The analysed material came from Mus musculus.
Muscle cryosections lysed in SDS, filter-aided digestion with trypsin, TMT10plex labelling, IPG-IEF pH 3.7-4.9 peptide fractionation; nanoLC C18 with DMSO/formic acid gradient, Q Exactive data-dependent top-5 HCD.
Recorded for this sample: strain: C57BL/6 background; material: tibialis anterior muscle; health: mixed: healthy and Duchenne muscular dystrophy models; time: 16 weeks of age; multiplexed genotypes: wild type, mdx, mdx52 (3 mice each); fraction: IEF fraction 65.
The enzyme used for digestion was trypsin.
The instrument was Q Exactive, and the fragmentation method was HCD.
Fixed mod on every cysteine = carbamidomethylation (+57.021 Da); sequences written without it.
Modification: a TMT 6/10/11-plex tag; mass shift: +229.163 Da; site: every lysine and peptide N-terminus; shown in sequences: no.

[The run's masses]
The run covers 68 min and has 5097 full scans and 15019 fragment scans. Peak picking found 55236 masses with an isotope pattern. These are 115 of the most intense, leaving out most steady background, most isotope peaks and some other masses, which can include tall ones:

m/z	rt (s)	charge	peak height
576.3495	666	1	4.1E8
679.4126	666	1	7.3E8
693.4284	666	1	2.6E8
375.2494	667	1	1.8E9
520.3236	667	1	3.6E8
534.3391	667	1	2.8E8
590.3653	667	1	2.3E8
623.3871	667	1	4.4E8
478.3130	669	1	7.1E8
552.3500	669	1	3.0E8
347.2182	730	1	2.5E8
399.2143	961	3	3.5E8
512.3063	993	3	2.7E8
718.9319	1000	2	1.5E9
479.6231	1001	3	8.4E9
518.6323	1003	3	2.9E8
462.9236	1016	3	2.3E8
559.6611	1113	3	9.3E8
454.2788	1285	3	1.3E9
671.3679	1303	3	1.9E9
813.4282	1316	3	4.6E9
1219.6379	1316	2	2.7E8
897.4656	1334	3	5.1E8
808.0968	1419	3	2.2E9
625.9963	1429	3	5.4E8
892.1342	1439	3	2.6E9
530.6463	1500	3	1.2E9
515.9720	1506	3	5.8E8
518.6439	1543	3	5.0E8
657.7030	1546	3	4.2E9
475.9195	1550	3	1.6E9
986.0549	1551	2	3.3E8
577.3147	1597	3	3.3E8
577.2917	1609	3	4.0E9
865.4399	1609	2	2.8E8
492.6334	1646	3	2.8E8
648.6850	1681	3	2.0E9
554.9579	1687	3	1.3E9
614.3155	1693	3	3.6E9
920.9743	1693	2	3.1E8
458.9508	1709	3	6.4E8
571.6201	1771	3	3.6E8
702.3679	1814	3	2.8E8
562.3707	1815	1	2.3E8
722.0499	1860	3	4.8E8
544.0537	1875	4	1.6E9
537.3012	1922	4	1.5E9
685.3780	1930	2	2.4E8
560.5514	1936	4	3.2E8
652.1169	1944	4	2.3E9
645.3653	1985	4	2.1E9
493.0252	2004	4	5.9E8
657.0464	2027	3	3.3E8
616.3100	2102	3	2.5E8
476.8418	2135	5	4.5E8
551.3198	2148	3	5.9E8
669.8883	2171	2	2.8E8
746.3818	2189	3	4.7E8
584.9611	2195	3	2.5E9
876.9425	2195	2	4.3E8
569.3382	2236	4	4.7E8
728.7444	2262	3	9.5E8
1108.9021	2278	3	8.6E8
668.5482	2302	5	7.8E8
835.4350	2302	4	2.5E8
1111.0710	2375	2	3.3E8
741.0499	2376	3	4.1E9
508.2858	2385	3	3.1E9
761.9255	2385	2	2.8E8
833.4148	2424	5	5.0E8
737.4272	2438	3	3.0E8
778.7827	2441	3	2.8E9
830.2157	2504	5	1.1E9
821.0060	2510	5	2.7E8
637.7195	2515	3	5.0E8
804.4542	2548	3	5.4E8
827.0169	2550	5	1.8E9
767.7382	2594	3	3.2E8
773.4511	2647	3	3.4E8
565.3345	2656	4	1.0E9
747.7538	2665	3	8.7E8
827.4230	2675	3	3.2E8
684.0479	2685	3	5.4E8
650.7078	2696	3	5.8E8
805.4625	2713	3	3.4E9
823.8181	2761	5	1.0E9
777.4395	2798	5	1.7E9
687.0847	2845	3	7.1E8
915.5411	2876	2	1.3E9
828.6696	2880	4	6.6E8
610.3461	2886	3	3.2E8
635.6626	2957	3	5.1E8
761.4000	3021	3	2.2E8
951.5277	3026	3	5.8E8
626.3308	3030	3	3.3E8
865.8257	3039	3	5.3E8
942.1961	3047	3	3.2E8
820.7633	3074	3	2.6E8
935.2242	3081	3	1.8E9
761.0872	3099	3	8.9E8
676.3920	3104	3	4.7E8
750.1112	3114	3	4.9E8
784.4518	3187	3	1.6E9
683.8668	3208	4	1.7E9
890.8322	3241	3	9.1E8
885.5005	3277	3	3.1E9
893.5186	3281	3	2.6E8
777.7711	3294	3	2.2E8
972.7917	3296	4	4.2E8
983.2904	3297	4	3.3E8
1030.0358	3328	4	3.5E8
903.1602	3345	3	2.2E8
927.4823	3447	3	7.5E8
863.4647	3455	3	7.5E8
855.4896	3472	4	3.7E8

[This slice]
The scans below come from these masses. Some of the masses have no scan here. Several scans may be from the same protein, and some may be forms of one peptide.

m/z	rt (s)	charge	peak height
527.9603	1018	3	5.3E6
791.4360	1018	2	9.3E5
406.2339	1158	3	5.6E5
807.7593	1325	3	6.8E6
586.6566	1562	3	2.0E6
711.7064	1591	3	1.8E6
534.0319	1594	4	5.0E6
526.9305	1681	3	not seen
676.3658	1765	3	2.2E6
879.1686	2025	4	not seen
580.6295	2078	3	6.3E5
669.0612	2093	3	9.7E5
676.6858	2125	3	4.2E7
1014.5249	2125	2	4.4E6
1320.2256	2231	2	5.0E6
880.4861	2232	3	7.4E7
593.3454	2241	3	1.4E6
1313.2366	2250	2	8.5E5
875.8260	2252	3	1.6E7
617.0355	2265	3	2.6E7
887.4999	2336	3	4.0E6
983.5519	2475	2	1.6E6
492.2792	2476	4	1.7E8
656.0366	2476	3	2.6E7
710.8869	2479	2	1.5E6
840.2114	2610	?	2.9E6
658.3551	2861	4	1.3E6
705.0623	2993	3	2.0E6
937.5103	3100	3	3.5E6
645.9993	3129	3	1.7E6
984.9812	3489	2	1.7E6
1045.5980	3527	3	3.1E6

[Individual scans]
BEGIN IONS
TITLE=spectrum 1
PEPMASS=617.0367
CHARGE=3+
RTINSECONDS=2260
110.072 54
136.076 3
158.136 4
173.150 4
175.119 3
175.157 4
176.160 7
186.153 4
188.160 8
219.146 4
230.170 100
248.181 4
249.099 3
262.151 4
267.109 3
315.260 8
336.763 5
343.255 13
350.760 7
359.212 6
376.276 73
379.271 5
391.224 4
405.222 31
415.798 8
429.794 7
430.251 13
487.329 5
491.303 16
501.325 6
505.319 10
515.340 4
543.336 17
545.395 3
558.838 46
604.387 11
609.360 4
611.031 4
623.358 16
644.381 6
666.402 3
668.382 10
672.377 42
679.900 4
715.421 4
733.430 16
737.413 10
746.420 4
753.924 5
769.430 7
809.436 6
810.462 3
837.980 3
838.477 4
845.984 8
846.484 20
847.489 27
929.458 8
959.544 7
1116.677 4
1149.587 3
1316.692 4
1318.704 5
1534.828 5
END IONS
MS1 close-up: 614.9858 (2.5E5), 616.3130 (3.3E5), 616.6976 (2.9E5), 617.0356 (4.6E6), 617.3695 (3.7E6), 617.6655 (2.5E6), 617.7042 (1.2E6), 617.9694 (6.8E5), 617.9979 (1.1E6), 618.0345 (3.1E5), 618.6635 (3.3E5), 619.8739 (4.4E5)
What each peak is: 376.276 is y(1) | 491.303 is y(2) | 604.387 is y(3) | 733.430 is y(4) | 1116.677 is b(6) | 558.838 is b(6)²⁺ | 623.358 is b(7)²⁺ | 679.900 is b(8)²⁺ | 737.413 is b(9)²⁺ | 715.421 is y(4)-H2O | 611.031 is p-H2O³⁺ | 230.170 is tag ion
Match: TEDLKAEIDK, probability 40%
Likely also present: EALEHLCTYEK, charge 3, m/z 617.66; its peaks: 430.251 is b(2) | 505.319 is y(2) | 543.336 is b(3) | 668.382 is y(3) | 672.377 is b(4) | 769.430 is y(4) | 809.436 is b(5) | 929.458 is y(5)

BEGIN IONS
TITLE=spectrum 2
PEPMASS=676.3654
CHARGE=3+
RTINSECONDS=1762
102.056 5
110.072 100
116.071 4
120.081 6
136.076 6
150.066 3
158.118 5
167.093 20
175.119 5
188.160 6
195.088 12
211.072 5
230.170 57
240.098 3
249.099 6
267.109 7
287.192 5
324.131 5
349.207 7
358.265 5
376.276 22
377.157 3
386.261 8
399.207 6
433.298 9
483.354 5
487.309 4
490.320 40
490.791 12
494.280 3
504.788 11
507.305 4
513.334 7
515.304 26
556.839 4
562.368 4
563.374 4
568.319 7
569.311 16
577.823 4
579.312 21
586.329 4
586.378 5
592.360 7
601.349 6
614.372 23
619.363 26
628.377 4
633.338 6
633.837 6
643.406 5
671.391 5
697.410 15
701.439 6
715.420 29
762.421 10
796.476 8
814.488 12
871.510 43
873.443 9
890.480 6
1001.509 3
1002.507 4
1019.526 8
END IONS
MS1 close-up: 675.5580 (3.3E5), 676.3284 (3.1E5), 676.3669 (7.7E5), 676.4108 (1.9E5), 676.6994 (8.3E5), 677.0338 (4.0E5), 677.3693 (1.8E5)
What each peak is: 376.276 is y(1) | 433.298 is y(2) | 490.320 is y(3) | 619.363 is y(4) | 762.421 is y(5) | 890.480 is y(6) | 1019.526 is y(7) | 287.192 is b(1) | 386.261 is b(2) | 515.304 is b(3) | 614.372 is b(4) | 715.420 is b(5) | 814.488 is b(6) | 871.510 is b(7) | 504.788 is b(8)²⁺ | 569.311 is b(9)²⁺ | 633.338 is b(10)²⁺ | 601.349 is y(4)-H2O | 1001.509 is y(7)-H2O | 697.410 is b(5)-H2O | 796.476 is b(6)-H2O | 358.265 is a(2) | 487.309 is a(3) | 586.378 is a(4) | 167.093 is internal GH-CO | 195.088 is internal GH | 249.099 is internal HE-H2O | 267.109 is internal HE | 324.131 is internal GHE | 102.056 is imm E | 110.072 is imm H | 230.170 is tag ion | 633.837 is b(10)²⁺ iso1 | 1002.507 is y(7)-H2O iso1
Match: GVEVTVGHEQE(+14.02)EGGK, probability 90%

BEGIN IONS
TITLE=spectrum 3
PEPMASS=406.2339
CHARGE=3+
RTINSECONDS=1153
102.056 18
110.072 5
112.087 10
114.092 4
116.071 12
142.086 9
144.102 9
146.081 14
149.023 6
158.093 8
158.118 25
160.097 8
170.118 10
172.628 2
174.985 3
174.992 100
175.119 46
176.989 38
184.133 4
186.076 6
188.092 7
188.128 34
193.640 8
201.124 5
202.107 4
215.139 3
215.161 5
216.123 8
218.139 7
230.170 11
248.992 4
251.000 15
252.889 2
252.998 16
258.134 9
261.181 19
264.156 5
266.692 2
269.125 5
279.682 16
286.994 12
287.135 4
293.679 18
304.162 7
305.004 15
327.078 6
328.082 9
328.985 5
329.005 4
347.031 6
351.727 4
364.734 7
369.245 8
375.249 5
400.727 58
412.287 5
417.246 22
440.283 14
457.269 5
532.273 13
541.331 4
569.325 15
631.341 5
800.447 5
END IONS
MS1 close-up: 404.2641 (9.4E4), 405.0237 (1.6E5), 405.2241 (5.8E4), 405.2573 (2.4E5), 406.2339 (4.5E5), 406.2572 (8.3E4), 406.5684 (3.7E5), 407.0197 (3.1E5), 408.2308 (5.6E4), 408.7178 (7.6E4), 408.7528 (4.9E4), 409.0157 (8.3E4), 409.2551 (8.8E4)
What each peak is: 175.119 is y(1) | 304.162 is y(2) | 417.246 is y(3) | 532.273 is y(4) | 631.341 is y(5) | 193.640 is b(1)²⁺ | 293.679 is b(3)²⁺ | 800.447 is b(5) | 400.727 is b(5)²⁺ | 457.269 is b(6)²⁺ | 158.093 is y(1)-NH3 | 287.135 is y(2)-NH3 | 440.283 is b(2)-NH3 | 569.325 is b(3)-NH3 | 102.056 is imm E | 112.087 is imm R-NH3 | 230.170 is tag ion
Match: RAEVDLER, probability 99%

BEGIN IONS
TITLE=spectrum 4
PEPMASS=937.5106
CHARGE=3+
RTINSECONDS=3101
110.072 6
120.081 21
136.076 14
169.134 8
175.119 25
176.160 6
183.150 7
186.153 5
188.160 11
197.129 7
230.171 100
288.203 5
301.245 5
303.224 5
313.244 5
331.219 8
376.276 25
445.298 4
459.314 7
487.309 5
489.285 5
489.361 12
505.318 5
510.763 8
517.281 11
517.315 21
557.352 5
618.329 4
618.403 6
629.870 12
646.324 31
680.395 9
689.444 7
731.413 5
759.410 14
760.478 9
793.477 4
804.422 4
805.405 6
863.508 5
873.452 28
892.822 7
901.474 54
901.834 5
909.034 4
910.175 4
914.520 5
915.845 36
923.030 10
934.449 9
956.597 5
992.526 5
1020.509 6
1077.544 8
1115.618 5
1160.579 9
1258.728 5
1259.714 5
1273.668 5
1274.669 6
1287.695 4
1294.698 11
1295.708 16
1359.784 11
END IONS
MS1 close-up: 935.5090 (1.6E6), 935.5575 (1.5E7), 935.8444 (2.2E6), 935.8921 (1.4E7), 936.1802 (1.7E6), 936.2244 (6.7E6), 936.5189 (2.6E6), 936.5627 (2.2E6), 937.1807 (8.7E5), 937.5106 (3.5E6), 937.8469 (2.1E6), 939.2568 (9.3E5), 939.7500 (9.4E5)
What each peak is: 175.119 is y(1) | 288.203 is y(2) | 517.315 is y(5) | 804.422 is y(8) | 901.474 is y(9) | 1258.728 is y(10) | 629.870 is y(10)²⁺ | 1359.784 is y(11) | 680.395 is y(11)²⁺ | 793.477 is y(13)²⁺ | 331.219 is b(1) | 517.281 is b(3) | 646.324 is b(4) | 759.410 is b(5) | 873.452 is b(6) | 1077.544 is b(8) | 1160.579 is b(9)-CH4SO | 1273.668 is b(10)-CH4SO | 303.224 is a(1) | 489.285 is a(3) | 618.329 is a(4) | 731.413 is a(5) | 915.845 is p-CH4SO³⁺ | 120.081 is imm F | 230.171 is tag ion | 1274.669 is b(10)-CH4SO iso1
Match: TGEEINFGM(+15.99)LITKPASEGATLR at M+1, probability 99%

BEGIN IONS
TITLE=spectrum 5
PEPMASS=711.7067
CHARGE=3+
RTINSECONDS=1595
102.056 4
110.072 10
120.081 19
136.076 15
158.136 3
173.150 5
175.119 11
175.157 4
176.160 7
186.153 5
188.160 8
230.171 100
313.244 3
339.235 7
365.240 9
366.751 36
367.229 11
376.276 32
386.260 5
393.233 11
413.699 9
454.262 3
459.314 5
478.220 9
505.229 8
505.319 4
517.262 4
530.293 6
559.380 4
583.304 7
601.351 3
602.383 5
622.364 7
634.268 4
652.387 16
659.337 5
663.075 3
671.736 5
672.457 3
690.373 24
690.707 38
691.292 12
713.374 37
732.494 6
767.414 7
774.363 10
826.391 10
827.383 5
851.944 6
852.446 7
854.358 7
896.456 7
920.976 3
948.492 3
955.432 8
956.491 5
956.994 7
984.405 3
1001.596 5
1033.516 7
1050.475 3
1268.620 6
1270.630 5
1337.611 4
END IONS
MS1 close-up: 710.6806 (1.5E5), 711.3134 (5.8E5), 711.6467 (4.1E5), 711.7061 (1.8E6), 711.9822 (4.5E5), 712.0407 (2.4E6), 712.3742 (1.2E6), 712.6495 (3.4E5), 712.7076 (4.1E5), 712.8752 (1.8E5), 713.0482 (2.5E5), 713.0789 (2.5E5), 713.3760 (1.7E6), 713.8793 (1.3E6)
What each peak is: 175.119 is y(1) | 732.494 is y(4) | 366.751 is y(4)²⁺ | 367.229 is b(1) | 454.262 is b(2) | 583.304 is b(3) | 826.391 is b(5) | 413.699 is b(5)²⁺ | 955.432 is b(6) | 478.220 is b(6)²⁺ | 602.383 is y(3)-NH3 | 1001.596 is y(7)-CH4SO | 1337.611 is b(10)-CH4SO | 339.235 is a(1) | 690.373 is p-CH4SO³⁺ | 102.056 is imm E | 110.072 is imm H | 230.171 is tag ion | 690.707 is p-CH4SO³⁺ iso1
Match: HSEQDELM(+15.99)ADISKR, probability 99%

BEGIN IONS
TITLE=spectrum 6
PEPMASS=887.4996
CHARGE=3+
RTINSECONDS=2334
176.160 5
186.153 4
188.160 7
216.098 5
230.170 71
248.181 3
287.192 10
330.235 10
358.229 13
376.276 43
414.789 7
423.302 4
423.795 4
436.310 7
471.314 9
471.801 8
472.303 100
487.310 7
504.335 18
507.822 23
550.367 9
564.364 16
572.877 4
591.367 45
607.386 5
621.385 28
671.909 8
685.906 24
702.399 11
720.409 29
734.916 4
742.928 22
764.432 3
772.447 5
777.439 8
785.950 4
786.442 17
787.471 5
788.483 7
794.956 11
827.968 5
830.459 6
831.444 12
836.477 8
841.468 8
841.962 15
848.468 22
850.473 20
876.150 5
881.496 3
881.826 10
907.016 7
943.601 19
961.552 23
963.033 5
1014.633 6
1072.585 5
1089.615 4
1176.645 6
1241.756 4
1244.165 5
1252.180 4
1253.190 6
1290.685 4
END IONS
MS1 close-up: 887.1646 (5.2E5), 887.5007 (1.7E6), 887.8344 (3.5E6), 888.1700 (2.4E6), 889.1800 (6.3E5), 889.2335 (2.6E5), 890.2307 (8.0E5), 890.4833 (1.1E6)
What each peak is: 376.276 is y(1) | 504.335 is y(2) | 591.367 is y(3) | 720.409 is y(4) | 848.468 is y(5) | 961.552 is y(6) | 1089.615 is y(7) | 1176.645 is y(8) | 1290.685 is y(9) | 287.192 is b(1) | 358.229 is b(2) | 471.314 is b(3) | 414.789 is b(4)²⁺ | 943.601 is b(5) | 472.303 is b(5)²⁺ | 1014.633 is b(6) | 507.822 is b(6)²⁺ | 564.364 is b(7)²⁺ | 1241.756 is b(8) | 621.385 is b(8)²⁺ | 685.906 is b(9)²⁺ | 742.928 is b(10)²⁺ | 786.442 is b(11)²⁺ | 850.473 is b(12)²⁺ | 907.016 is b(13)²⁺ | 487.310 is y(2)-NH3 | 702.399 is y(4)-H2O | 830.459 is y(5)-H2O | 831.444 is y(5)-NH3 | 1072.585 is y(7)-NH3 | 777.439 is b(11)-H2O²⁺ | 841.468 is b(12)-H2O²⁺ | 841.962 is b(12)-NH3²⁺ | 330.235 is a(2) | 881.496 is p-H2O³⁺ | 881.826 is p-NH3³⁺ | 216.098 is internal SQ | 230.170 is tag ion
Match: GAIKDALNENSQLQESQK, probability 99%

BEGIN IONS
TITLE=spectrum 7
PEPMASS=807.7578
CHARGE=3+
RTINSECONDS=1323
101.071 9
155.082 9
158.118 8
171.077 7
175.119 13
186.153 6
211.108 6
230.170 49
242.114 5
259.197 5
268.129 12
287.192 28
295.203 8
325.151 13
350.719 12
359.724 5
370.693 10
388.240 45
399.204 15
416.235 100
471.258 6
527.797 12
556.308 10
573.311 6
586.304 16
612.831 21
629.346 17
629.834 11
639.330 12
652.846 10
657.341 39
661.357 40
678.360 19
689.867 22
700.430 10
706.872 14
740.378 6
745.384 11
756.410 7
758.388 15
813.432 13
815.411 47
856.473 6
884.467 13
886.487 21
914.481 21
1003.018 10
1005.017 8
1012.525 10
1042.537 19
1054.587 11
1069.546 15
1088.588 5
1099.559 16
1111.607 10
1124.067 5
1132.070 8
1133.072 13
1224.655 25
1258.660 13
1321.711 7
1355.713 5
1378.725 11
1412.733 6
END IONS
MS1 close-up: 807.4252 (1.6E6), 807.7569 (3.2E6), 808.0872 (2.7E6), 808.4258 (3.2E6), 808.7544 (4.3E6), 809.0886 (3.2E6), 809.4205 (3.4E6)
What each peak is: -
Match: unidentified

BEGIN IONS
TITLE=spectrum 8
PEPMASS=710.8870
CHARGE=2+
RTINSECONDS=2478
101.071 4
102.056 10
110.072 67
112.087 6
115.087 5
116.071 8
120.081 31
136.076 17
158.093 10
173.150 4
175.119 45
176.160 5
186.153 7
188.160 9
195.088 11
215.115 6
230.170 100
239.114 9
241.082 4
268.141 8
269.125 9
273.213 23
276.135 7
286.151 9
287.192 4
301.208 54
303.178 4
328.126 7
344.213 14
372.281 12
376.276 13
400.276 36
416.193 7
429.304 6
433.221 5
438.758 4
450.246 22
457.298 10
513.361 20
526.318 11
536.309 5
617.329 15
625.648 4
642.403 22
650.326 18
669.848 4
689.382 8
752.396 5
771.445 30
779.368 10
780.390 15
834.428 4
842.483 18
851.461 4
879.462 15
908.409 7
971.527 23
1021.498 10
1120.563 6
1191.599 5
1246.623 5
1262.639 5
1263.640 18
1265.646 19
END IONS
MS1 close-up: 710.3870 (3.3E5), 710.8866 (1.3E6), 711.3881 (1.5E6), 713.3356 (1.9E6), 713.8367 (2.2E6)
What each peak is: 175.119 is y(1) | 303.178 is y(2) | 450.246 is y(3) | 650.326 is y(5) | 779.368 is y(6) | 908.409 is y(7) | 1021.498 is y(8) | 1120.563 is y(9) | 301.208 is b(1) | 400.276 is b(2) | 513.361 is b(3) | 642.403 is b(4) | 771.445 is b(5) | 842.483 is b(6) | 971.527 is b(7) | 158.093 is y(1)-NH3 | 286.151 is y(2)-NH3 | 433.221 is y(3)-NH3 | 273.213 is a(1) | 372.281 is a(2) | 276.135 is internal FQ | 101.071 is imm Q | 102.056 is imm E | 112.087 is imm R-NH3 | 120.081 is imm F | 230.170 is tag ion
Match: AVLEEAEFQR, probability 99%

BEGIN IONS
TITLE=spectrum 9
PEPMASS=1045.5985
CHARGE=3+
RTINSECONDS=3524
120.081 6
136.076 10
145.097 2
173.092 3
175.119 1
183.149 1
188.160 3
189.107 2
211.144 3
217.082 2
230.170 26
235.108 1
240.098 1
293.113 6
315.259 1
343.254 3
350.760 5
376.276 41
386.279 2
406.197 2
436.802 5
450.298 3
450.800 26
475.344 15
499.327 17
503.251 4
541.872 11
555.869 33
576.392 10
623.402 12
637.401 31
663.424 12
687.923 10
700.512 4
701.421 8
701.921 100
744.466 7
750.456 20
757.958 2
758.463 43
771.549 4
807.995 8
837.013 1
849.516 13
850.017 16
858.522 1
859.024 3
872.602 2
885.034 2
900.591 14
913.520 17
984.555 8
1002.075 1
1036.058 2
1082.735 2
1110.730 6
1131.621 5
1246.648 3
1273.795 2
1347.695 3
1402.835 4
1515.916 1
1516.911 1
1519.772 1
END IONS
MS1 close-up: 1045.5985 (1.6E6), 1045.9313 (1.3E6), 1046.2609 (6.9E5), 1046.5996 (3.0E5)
What each peak is: 376.276 is y(1) | 475.344 is y(2) | 576.392 is y(3) | 663.424 is y(4) | 750.456 is y(5) | 913.520 is y(6) | 984.555 is y(7) | 1131.621 is y(8) | 1246.648 is y(9) | 1347.695 is y(10) | 1519.772 is y(12) | 343.254 is b(1) | 700.512 is b(2) | 350.760 is b(2)²⁺ | 771.549 is b(3) | 386.279 is b(3)²⁺ | 900.591 is b(4) | 450.800 is b(4)²⁺ | 499.327 is b(5)²⁺ | 1110.730 is b(6) | 555.869 is b(6)²⁺ | 1273.795 is b(7) | 637.401 is b(7)²⁺ | 1402.835 is b(8) | 701.921 is b(8)²⁺ | 1515.916 is b(9) | 758.463 is b(9)²⁺ | 807.995 is b(10)²⁺ | 858.522 is b(11)²⁺ | 1002.075 is b(14)²⁺ | 849.516 is b(11)-H2O²⁺ | 885.034 is b(12)-H2O²⁺ | 315.259 is a(1) | 872.602 is a(4) | 1082.735 is a(6) | 145.097 is internal TA-CO | 173.092 is internal TA | 183.149 is internal PL-CO | 211.144 is internal PL | 217.082 is internal TD | 235.108 is internal AY | 293.113 is internal YE | 406.197 is internal LYE | 503.251 is internal EPLY | 120.081 is imm F | 136.076 is imm Y | 230.170 is tag ion | 850.017 is b(11)-H2O²⁺ iso1 | 859.024 is b(11)²⁺ iso1 | 1516.911 is b(9) iso1
Match: IKAEPLYELVTATDFAYSSTVK at M+1, probability 99%

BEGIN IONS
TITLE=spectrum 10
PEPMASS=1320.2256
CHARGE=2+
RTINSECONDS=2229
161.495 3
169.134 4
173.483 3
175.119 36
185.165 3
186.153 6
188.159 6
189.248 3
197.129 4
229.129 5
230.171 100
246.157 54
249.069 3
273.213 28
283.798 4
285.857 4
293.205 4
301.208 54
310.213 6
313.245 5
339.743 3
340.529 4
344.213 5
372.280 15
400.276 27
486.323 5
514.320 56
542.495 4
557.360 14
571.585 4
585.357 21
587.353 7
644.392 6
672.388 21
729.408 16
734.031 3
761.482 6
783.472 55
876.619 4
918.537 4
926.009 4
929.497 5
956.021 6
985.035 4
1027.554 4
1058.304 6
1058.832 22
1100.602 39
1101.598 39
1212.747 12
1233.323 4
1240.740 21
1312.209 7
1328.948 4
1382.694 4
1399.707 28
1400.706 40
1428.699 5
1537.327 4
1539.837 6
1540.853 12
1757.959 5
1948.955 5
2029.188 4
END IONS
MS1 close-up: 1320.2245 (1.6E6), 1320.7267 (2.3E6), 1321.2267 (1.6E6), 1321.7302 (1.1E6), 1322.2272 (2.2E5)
What each peak is: 175.119 is y(1) | 246.157 is y(2) | 587.353 is y(5) | 783.472 is y(7) | 1100.602 is y(10) | 1399.707 is y(13) | 956.021 is y(16)²⁺ | 301.208 is b(1) | 400.276 is b(2) | 514.320 is b(3) | 585.357 is b(4) | 672.388 is b(5) | 729.408 is b(6) | 1240.740 is b(9) | 229.129 is y(2)-NH3 | 273.213 is a(1) | 372.280 is a(2) | 486.323 is a(3) | 557.360 is a(4) | 644.392 is a(5) | 1212.747 is a(9) | 169.134 is internal PV-CO | 197.129 is internal PV | 310.213 is internal PVL | 230.171 is tag ion | 1101.598 is y(10) iso1 | 1400.706 is y(13) iso1
Match: AVNASGPGKPSDTSEPVLVEAR, probability 99%

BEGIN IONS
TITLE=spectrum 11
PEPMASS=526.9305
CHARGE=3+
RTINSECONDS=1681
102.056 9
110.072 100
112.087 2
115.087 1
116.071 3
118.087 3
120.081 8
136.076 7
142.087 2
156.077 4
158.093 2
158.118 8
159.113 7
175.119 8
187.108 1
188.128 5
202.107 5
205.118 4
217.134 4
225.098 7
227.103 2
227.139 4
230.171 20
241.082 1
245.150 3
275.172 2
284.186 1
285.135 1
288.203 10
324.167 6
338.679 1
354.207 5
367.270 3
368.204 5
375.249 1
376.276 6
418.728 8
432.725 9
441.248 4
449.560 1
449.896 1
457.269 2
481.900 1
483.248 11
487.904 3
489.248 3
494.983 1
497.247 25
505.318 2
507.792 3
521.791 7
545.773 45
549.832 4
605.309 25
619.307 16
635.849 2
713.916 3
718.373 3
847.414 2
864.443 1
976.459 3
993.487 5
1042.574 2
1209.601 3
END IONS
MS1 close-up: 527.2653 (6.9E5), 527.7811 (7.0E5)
What each peak is: 118.087 is y(1) | 205.118 is y(2) | 489.248 is y(4) | 275.172 is b(2)²⁺ | 368.204 is b(4)²⁺ | 864.443 is b(5) | 432.725 is b(5)²⁺ | 993.487 is b(6) | 497.247 is b(6)²⁺ | 545.773 is b(7)²⁺ | 619.307 is b(8)²⁺ | 187.108 is y(2)-H2O | 324.167 is y(3)-H2O | 718.373 is b(4)-NH3 | 847.414 is b(5)-NH3 | 976.459 is b(6)-NH3 | 225.098 is internal HS | 227.103 is internal EP | 285.135 is internal FH | 102.056 is imm E | 110.072 is imm H | 112.087 is imm R-NH3 | 120.081 is imm F | 136.076 is imm Y | 230.171 is tag ion
Match: YRGEEEPFHSV, probability 99%

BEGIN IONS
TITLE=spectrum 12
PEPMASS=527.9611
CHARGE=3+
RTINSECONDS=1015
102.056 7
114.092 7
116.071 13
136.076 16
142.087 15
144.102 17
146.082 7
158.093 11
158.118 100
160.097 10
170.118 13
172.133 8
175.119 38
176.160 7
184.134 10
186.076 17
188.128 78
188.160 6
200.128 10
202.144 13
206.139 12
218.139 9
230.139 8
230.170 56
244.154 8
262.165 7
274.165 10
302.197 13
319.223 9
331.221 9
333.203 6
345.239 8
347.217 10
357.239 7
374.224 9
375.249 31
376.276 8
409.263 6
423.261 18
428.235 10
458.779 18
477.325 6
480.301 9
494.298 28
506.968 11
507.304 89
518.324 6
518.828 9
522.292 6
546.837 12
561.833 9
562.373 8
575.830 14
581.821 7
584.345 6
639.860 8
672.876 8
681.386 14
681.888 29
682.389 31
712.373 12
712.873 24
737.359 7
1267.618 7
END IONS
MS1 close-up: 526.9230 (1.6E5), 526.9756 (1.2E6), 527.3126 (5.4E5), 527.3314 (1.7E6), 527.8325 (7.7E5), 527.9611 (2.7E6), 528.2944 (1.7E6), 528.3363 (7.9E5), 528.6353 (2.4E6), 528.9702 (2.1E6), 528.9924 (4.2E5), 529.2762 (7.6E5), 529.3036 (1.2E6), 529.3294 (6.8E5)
What each peak is: 175.119 is y(1) | 737.359 is y(6) | 423.261 is b(3)²⁺ | 458.779 is b(4)²⁺ | 494.298 is b(5)²⁺ | 575.830 is b(6)²⁺ | 639.860 is b(7)²⁺ | 158.093 is y(1)-NH3 | 331.221 is a(1) | 102.056 is imm E | 136.076 is imm Y | 230.170 is tag ion
Match: EKEAAYQER, probability 99%

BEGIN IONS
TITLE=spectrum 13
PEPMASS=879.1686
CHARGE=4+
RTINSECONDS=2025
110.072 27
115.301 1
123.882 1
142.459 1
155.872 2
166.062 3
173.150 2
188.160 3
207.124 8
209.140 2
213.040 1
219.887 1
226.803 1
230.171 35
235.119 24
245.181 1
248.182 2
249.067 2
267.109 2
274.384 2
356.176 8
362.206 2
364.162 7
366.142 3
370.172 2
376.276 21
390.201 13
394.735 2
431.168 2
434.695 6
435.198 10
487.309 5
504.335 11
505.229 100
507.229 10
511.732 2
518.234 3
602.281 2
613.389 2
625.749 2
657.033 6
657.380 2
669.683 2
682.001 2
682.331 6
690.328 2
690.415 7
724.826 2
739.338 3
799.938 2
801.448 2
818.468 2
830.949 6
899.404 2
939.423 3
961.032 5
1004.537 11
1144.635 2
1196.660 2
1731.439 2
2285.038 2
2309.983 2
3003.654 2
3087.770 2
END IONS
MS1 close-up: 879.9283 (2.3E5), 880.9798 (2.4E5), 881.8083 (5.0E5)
What each peak is: 376.276 is y(1) | 504.335 is y(2) | 690.415 is y(3) | 818.468 is y(4) | 1004.537 is y(6) | 390.201 is b(1) | 505.229 is b(2) | 602.281 is b(3) | 739.338 is b(4) | 370.172 is b(4)²⁺ | 434.695 is b(5)²⁺ | 939.423 is b(6) | 487.309 is y(2)-NH3 | 801.448 is y(4)-NH3 | 511.732 is b(7)-H2O²⁺ | 362.206 is a(1) | 207.124 is internal PH-CO | 235.119 is internal PH | 267.109 is internal HE | 364.162 is internal PHE | 435.198 is internal PHEA | 110.072 is imm H | 230.171 is tag ion
Match: CDPHEATCYDDGKTYHVGEQWQK at M+2, probability 90%

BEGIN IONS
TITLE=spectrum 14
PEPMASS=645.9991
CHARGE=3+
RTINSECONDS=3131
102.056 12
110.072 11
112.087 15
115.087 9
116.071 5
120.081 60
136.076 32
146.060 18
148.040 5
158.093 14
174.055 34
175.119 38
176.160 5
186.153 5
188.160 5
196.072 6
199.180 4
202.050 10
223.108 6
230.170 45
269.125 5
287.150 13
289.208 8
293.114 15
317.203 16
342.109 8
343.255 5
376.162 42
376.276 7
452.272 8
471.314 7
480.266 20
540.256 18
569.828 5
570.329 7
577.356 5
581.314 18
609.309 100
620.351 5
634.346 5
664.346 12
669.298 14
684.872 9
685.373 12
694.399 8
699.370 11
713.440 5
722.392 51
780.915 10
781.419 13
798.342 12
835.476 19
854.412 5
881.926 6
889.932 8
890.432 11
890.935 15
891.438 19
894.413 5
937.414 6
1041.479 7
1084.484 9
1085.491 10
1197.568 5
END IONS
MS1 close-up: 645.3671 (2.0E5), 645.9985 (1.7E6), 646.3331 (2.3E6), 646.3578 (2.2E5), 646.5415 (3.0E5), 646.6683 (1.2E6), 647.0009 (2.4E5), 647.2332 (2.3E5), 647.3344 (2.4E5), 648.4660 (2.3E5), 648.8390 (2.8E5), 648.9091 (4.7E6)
What each peak is: 175.119 is y(1) | 540.256 is y(3) | 669.298 is y(4) | 798.342 is y(5) | 664.346 is y(9)²⁺ | 317.203 is b(1) | 480.266 is b(2) | 609.309 is b(3) | 722.392 is b(4) | 835.476 is b(5) | 569.828 is b(7)²⁺ | 634.346 is b(8)²⁺ | 158.093 is y(1)-NH3 | 376.162 is y(2)-NH3 | 937.414 is y(6)-NH3 | 1084.484 is y(7)-NH3 | 1197.568 is y(8)-NH3 | 289.208 is a(1) | 452.272 is a(2) | 581.314 is a(3) | 694.399 is a(4) | 293.114 is internal YE | 102.056 is imm E | 112.087 is imm R-NH3 | 120.081 is imm F | 136.076 is imm Y | 230.170 is tag ion | 1085.491 is y(7)-NH3 iso1
Match: SYEIIFREEFW(+31.99)R, probability 90%

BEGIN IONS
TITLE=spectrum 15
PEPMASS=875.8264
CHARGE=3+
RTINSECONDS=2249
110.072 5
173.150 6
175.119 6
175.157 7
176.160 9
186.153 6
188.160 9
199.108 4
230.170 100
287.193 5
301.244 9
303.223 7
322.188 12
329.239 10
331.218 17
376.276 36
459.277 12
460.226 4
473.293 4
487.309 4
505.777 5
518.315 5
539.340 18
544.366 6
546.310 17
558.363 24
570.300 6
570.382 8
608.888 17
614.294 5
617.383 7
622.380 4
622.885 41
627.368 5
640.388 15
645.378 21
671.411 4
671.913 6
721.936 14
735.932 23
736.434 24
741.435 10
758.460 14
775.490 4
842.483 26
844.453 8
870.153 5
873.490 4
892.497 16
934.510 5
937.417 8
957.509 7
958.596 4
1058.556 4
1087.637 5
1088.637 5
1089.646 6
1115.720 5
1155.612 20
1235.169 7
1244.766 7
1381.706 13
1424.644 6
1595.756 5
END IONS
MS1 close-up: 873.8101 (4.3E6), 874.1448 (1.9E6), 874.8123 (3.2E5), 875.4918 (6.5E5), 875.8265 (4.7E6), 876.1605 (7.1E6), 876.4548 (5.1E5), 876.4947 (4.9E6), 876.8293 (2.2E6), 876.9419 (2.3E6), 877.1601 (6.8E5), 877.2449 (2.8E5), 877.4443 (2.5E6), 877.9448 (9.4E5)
What each peak is: 376.276 is y(1) | 539.340 is y(2) | 640.388 is y(3) | 741.435 is y(4) | 842.483 is y(5) | 957.509 is y(6) | 1058.556 is y(7) | 1155.612 is y(8) | 1381.706 is y(10) | 934.510 is y(12)²⁺ | 331.218 is b(1) | 459.277 is b(2) | 546.310 is b(3) | 645.378 is b(4) | 758.460 is b(5) | 1115.720 is b(6) | 558.363 is b(6)²⁺ | 1244.766 is b(7) | 622.885 is b(7)²⁺ | 671.411 is b(8)²⁺ | 735.932 is b(9)²⁺ | 892.497 is b(12)²⁺ | 622.380 is y(3)-H2O | 627.368 is b(4)-H2O | 303.223 is a(1) | 518.315 is a(3) | 617.383 is a(4) | 870.153 is p-NH3³⁺ | 199.108 is internal PT | 487.309 is internal KE | 230.170 is tag ion | 671.913 is b(8)²⁺ iso1 | 736.434 is b(9)²⁺ iso1
Match: TQSVLKEPEPTDTTTYK, probability 99%

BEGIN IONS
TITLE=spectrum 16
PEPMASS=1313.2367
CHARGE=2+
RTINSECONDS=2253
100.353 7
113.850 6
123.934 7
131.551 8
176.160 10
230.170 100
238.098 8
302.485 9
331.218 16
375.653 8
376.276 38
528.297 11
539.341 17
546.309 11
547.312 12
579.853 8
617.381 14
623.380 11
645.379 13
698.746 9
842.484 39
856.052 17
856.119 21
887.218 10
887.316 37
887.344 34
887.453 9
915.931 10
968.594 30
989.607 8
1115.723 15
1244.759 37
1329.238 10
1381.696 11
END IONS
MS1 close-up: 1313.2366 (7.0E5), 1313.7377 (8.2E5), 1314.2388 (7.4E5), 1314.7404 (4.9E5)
Same neutral mass as scan 15, in a different charge state and at about the same time. Shared peaks include scan 15's b(3), b(4), b(6), b(7), y(1), y(2), y(5) and y(10).
What each peak is: 376.276 is y(1) | 539.341 is y(2) | 842.484 is y(5) | 1381.696 is y(10) | 331.218 is b(1) | 546.309 is b(3) | 645.379 is b(4) | 1115.723 is b(6) | 1244.759 is b(7) | 528.297 is b(3)-H2O | 617.381 is a(4) | 230.170 is tag ion
Match: TQSVLKEPEPTDTTTYK, probability 99%

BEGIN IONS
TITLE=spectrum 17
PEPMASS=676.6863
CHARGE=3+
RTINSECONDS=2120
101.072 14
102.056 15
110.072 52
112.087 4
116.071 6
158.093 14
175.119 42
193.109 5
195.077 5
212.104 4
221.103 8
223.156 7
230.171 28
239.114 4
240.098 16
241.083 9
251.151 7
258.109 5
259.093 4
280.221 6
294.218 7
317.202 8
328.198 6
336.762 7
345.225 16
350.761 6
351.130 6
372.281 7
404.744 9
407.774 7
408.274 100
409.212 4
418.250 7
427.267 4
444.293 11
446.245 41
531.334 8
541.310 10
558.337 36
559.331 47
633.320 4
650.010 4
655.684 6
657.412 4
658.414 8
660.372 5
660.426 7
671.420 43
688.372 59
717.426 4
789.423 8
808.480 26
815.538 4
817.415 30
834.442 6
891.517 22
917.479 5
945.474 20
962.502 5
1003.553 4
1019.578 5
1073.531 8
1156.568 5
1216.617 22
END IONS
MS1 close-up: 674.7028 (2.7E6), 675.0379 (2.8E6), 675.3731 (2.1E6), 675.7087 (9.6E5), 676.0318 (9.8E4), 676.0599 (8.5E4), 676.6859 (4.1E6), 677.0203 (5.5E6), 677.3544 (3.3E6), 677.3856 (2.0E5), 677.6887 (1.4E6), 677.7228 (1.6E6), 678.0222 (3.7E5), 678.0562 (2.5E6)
What each peak is: 175.119 is y(1) | 345.225 is y(3) | 444.293 is y(4) | 558.337 is y(5) | 671.420 is y(6) | 808.480 is y(7) | 404.744 is y(7)²⁺ | 317.202 is b(1) | 446.245 is b(2) | 559.331 is b(3) | 688.372 is b(4) | 817.415 is b(5) | 945.474 is b(6) | 1073.531 is b(7) | 158.093 is y(1)-NH3 | 328.198 is y(3)-NH3 | 427.267 is y(4)-NH3 | 891.517 is y(8)-CH4SO | 1019.578 is y(9)-CH4SO | 1156.568 is b(8)-CH4SO | 418.250 is a(2) | 531.334 is a(3) | 660.372 is a(4) | 789.423 is a(5) | 917.479 is a(6) | 223.156 is internal HL-CO | 240.098 is internal EQ-H2O | 241.083 is internal EE-H2O | 251.151 is internal HL | 258.109 is internal EQ | 259.093 is internal EE | 101.072 is imm Q | 102.056 is imm E | 110.072 is imm H | 112.087 is imm R-NH3 | 230.171 is tag ion
Match: SELEEQQM(+15.99)HLNVGLR, probability 99%

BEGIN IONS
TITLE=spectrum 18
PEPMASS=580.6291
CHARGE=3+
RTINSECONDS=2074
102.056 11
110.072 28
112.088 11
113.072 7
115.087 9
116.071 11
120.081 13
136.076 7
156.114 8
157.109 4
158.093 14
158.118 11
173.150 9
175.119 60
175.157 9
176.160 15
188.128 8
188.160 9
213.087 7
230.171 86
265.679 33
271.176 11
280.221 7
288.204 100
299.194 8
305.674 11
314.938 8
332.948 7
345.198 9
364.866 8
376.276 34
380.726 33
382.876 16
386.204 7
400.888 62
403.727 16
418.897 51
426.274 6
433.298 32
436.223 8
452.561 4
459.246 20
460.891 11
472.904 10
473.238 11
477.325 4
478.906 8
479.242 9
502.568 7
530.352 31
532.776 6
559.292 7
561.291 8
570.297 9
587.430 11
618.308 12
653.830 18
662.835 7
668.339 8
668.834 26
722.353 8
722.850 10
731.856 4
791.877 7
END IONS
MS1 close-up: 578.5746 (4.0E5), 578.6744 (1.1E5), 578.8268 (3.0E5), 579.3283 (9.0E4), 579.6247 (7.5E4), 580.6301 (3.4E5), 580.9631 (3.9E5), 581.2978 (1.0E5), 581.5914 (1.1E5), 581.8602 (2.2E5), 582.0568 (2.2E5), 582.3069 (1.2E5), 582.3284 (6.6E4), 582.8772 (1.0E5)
What each peak is: 175.119 is y(1) | 288.204 is y(2) | 587.430 is b(1) | 459.246 is b(3)²⁺ | 532.776 is b(4)²⁺ | 561.291 is b(5)²⁺ | 157.109 is y(1)-H2O | 158.093 is y(1)-NH3 | 271.176 is y(2)-NH3 | 386.204 is y(3)-NH3 | 473.238 is y(4)-NH3 | 102.056 is imm E | 112.088 is imm R-NH3 | 120.081 is imm F | 136.076 is imm Y | 230.171 is tag ion
Match: KYEFGESDLR + a calcium ion in place of two protons (+37.947 Da) (site open), probability 90%

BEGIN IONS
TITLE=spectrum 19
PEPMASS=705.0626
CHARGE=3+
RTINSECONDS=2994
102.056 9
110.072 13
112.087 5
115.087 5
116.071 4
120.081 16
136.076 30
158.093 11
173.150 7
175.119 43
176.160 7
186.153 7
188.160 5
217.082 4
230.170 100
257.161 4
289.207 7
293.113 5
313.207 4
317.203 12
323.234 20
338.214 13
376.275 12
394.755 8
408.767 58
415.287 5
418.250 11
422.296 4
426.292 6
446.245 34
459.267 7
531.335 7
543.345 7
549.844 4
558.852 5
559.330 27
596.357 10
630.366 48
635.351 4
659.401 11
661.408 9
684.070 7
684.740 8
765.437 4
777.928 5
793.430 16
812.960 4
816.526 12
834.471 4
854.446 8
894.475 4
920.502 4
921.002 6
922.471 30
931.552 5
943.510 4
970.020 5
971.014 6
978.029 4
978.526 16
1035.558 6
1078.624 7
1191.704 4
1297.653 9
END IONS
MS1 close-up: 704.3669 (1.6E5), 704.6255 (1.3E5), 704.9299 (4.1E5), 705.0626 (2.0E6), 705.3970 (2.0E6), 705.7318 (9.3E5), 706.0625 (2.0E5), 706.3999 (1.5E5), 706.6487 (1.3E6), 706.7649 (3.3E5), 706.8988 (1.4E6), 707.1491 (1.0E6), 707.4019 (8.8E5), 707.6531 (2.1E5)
What each peak is: 175.119 is y(1) | 459.267 is y(4) | 816.526 is y(5) | 408.767 is y(5)²⁺ | 931.552 is y(6) | 1078.624 is y(7) | 1191.704 is y(8) | 596.357 is y(8)²⁺ | 777.928 is y(11)²⁺ | 834.471 is y(12)²⁺ | 317.203 is b(1) | 446.245 is b(2) | 559.330 is b(3) | 630.366 is b(4) | 793.430 is b(5) | 922.471 is b(6) | 1035.558 is b(7) | 1297.653 is b(9) | 920.502 is b(12)²⁺ | 158.093 is y(1)-NH3 | 257.161 is y(2)-NH3 | 289.207 is a(1) | 418.250 is a(2) | 531.335 is a(3) | 765.437 is a(5) | 894.475 is a(6) | 293.113 is internal YE | 415.287 is internal KG | 543.345 is internal KGQ | 102.056 is imm E | 112.087 is imm R-NH3 | 120.081 is imm F | 136.076 is imm Y | 230.170 is tag ion | 921.002 is b(12)²⁺ iso1
Match: SELAYEIFDKGQVR, probability 99%

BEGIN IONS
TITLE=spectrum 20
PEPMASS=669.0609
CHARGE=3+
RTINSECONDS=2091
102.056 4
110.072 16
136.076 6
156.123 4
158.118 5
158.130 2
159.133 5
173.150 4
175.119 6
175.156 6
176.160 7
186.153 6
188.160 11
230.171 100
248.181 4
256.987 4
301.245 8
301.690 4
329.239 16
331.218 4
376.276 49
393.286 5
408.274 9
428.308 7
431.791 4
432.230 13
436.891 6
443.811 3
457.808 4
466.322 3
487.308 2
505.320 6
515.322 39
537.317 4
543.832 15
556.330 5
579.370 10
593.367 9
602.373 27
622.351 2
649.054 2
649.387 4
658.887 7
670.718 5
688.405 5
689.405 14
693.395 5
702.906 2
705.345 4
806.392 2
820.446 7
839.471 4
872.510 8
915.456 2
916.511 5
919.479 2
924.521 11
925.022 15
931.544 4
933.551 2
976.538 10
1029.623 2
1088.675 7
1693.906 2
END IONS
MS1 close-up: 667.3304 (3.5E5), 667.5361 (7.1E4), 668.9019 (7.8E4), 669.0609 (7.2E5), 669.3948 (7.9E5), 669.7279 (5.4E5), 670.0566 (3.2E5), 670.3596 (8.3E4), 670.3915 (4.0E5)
What each peak is: 376.276 is y(1) | 505.320 is y(2) | 602.373 is y(3) | 301.690 is y(3)²⁺ | 689.405 is y(4) | 820.446 is y(5) | 976.538 is y(7) | 329.239 is b(1) | 428.308 is b(2) | 393.286 is b(3)²⁺ | 457.808 is b(4)²⁺ | 515.322 is b(5)²⁺ | 543.832 is b(6)²⁺ | 593.367 is b(7)²⁺ | 658.887 is b(8)²⁺ | 487.308 is y(2)-H2O | 693.395 is b(9)-H2O²⁺ | 301.245 is a(1) | 102.056 is imm E | 230.171 is tag ion
Match: VVKEDGVMSPEK, probability 99%

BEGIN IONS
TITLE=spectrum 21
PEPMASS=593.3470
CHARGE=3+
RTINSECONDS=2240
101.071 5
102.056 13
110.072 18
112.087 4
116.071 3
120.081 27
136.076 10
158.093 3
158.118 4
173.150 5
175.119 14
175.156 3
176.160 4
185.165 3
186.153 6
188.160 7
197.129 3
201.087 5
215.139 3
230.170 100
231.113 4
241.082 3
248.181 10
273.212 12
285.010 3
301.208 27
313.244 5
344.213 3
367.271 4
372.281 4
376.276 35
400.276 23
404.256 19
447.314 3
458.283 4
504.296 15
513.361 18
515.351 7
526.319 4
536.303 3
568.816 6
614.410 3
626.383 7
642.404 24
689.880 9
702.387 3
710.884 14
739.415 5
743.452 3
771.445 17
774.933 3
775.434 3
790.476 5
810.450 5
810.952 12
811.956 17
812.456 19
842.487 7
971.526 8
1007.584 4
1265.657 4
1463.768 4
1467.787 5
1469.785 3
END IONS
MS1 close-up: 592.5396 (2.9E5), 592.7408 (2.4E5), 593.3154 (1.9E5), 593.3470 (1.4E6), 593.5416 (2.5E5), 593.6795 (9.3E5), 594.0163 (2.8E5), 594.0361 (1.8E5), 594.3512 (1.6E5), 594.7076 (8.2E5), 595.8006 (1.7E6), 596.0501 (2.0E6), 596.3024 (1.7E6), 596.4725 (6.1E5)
Compared with scan 8, this peptide measures about 357.26 Da heavier. The peaks in common include that scan's b(1), b(2), b(3), b(4), b(5), b(6) and b(7). Shifted by that mass: that scan's y(5) to 1007.584 (y(6) here).
What each peak is: 376.276 is y(1) | 404.256 is y(4)²⁺ | 1007.584 is y(6) | 504.296 is y(6)²⁺ | 568.816 is y(7)²⁺ | 689.880 is y(9)²⁺ | 739.415 is y(10)²⁺ | 301.208 is b(1) | 400.276 is b(2) | 513.361 is b(3) | 642.404 is b(4) | 771.445 is b(5) | 842.487 is b(6) | 971.526 is b(7) | 515.351 is y(2)-NH3 | 790.476 is y(4)-NH3 | 273.212 is a(1) | 372.281 is a(2) | 614.410 is a(4) | 743.452 is a(5) | 201.087 is internal EA | 101.071 is imm Q | 102.056 is imm E | 112.087 is imm R-NH3 | 120.081 is imm F | 230.170 is tag ion
Match: AVLEEAEFQRK, probability 99%

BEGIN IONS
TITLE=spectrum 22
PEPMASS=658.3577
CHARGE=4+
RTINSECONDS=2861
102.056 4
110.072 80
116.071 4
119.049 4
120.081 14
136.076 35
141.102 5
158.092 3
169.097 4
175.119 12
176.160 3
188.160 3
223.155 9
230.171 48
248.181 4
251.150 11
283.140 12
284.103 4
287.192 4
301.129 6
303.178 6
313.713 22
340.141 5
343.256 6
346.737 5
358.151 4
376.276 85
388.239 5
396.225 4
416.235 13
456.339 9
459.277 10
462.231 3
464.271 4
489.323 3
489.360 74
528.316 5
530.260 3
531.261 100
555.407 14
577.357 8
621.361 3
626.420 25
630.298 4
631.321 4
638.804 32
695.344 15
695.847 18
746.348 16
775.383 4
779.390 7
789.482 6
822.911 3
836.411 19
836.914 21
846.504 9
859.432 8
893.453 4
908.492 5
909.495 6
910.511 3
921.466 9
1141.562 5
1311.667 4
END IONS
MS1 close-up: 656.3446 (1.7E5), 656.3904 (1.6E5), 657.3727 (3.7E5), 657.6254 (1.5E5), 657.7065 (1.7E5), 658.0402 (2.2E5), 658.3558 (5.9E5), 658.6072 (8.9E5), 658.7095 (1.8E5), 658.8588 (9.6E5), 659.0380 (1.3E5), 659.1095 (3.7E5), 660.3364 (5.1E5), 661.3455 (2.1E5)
What each peak is: 376.276 is y(1) | 489.360 is y(2) | 626.420 is y(3) | 313.713 is y(3)²⁺ | 789.482 is y(4) | 846.504 is y(5) | 621.361 is y(9)²⁺ | 287.192 is b(1) | 416.235 is b(2) | 531.261 is b(3) | 775.383 is b(5) | 638.804 is b(9)²⁺ | 695.344 is b(10)²⁺ | 779.390 is b(12)²⁺ | 836.411 is b(13)²⁺ | 921.466 is b(15)²⁺ | 388.239 is a(2) | 141.102 is internal PA-CO | 169.097 is internal PA | 223.155 is internal HL-CO | 251.150 is internal HL | 283.140 is internal PAN | 301.129 is internal YH | 358.151 is internal GYH | 396.225 is internal LPAN | 631.321 is internal PFRTE | 746.348 is internal PFRTED | 102.056 is imm E | 110.072 is imm H | 120.081 is imm F | 136.076 is imm Y | 230.171 is tag ion | 695.847 is b(10)²⁺ iso1 | 836.914 is b(13)²⁺ iso1
Match: GEDPFRTEDLPANLGYHLK, probability 99%

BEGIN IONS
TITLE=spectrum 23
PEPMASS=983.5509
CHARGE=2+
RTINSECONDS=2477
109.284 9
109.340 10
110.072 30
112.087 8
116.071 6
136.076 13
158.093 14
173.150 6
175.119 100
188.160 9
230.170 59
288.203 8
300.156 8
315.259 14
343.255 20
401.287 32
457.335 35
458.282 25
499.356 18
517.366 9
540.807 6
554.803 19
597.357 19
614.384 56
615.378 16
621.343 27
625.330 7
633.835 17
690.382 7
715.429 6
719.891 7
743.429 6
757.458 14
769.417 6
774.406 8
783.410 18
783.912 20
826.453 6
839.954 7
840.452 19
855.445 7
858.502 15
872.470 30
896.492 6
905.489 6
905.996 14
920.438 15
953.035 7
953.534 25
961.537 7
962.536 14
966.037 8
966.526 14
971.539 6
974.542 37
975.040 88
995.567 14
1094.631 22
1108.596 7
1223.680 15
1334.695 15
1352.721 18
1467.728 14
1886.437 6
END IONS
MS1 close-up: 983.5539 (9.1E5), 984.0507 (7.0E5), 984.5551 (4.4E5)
What each peak is: 175.119 is y(1) | 288.203 is y(2) | 401.287 is y(3) | 757.458 is y(7) | 858.502 is y(8) | 995.567 is y(9) | 1094.631 is y(10) | 1223.680 is y(11) | 1352.721 is y(12) | 343.255 is b(1) | 499.356 is b(2) | 614.384 is b(3) | 743.429 is b(4) | 872.470 is b(5) | 971.539 is b(6) | 1108.596 is b(7) | 554.803 is b(7)²⁺ | 633.835 is b(9)²⁺ | 690.382 is b(10)²⁺ | 783.410 is b(12)²⁺ | 839.954 is b(13)²⁺ | 896.492 is b(14)²⁺ | 158.093 is y(1)-NH3 | 1334.695 is y(12)-H2O | 597.357 is b(3)-NH3 | 855.445 is b(5)-NH3 | 953.534 is b(6)-H2O | 625.330 is b(9)-NH3²⁺ | 774.406 is b(12)-H2O²⁺ | 315.259 is a(1) | 715.429 is a(4) | 974.542 is p-H2O²⁺ | 975.040 is p-NH3²⁺ | 300.156 is internal LGE | 110.072 is imm H | 112.087 is imm R-NH3 | 230.170 is tag ion | 783.912 is b(12)²⁺ iso1
Match: LRDEEVHTGLGELLR, probability 99%

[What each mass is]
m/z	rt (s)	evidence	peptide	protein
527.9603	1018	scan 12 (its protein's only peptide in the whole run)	EKEAAYQER	Rbm25 (rests on one peptide)
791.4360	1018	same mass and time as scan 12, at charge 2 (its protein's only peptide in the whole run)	EKEAAYQER	Rbm25 (rests on one peptide)
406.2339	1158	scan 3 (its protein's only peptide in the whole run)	RAEVDLER	Cxxc1 (rests on one peptide)
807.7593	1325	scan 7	not assigned	-
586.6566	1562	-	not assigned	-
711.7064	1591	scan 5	HSEQDELM(+15.99)ADISKR	Mia2
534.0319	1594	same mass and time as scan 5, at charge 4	HSEQDELM(+15.99)ADISKR	Mia2
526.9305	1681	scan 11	YRGEEEPFHSV	Myom2
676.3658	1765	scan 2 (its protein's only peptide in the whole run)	GVEVTVGHEQE(+14.02)EGGK	Gatd3 (rests on one peptide)
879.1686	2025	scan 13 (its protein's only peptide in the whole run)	CDPHEATCYDDGKTYHVGEQWQK at M+2	Fn1 (rests on one peptide)
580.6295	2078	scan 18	KYEFGESDLR + a calcium ion in place of two protons (+37.947 Da) (site open)	Dync1h1
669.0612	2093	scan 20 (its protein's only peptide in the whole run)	VVKEDGVMSPEK	Rtn4 (rests on one peptide)
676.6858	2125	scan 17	SELEEQQM(+15.99)HLNVGLR	Dync1h1
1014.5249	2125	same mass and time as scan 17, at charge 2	SELEEQQM(+15.99)HLNVGLR	Dync1h1
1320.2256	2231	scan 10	AVNASGPGKPSDTSEPVLVEAR	Myom2
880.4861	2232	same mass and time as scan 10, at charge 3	AVNASGPGKPSDTSEPVLVEAR	Myom2
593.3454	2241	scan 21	AVLEEAEFQRK	Myom2
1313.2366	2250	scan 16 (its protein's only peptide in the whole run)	TQSVLKEPEPTDTTTYK	Ndufv3 (rests on one peptide)
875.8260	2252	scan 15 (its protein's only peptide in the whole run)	TQSVLKEPEPTDTTTYK	Ndufv3 (rests on one peptide)
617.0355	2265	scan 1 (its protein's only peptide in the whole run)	TEDLKAEIDK (only a guess)	Ing4, if the peptide is right (rests on one peptide)
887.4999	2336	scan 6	GAIKDALNENSQLQESQK	Mia2
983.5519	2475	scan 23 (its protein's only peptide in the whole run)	LRDEEVHTGLGELLR	Serpinh1 (rests on one peptide)
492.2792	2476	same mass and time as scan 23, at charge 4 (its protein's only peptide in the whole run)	LRDEEVHTGLGELLR	Serpinh1 (rests on one peptide)
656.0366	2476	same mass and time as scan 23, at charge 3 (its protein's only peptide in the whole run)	LRDEEVHTGLGELLR	Serpinh1 (rests on one peptide)
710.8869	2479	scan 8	AVLEEAEFQR	Myom2
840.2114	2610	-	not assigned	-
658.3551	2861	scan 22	GEDPFRTEDLPANLGYHLK	Ampd1
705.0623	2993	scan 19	SELAYEIFDKGQVR	Myom2
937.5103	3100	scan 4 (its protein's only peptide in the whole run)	TGEEINFGM(+15.99)LITKPASEGATLR at M+1	Mre11 (rests on one peptide)
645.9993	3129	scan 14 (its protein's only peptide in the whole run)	SYEIIFREEFW(+31.99)R	Hspg2 (rests on one peptide)
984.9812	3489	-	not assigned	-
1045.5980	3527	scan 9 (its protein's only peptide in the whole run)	IKAEPLYELVTATDFAYSSTVK at M+1	C8b (rests on one peptide)

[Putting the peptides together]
- Scans 5 and 6: 2 peptides of Melanoma inhibitory activity protein 2 (Mia2, Q91ZV0). These scans cover residues 756-769 and 803-820 of its 1396 residues.
- Scans 8, 10, 11, 19 and 21: 5 peptides of Myomesin 2 (Myom2, Q14BI5). These scans cover residues 249-259, 889-910, 1020-1033 and 1112-1122 of its 1463 residues.
- Scans 17 and 18: 2 peptides of Cytoplasmic dynein 1 heavy chain 1 (Dync1h1, Q9JHU4). These scans cover residues 3190-3204 and 4202-4211 of its 4644 residues.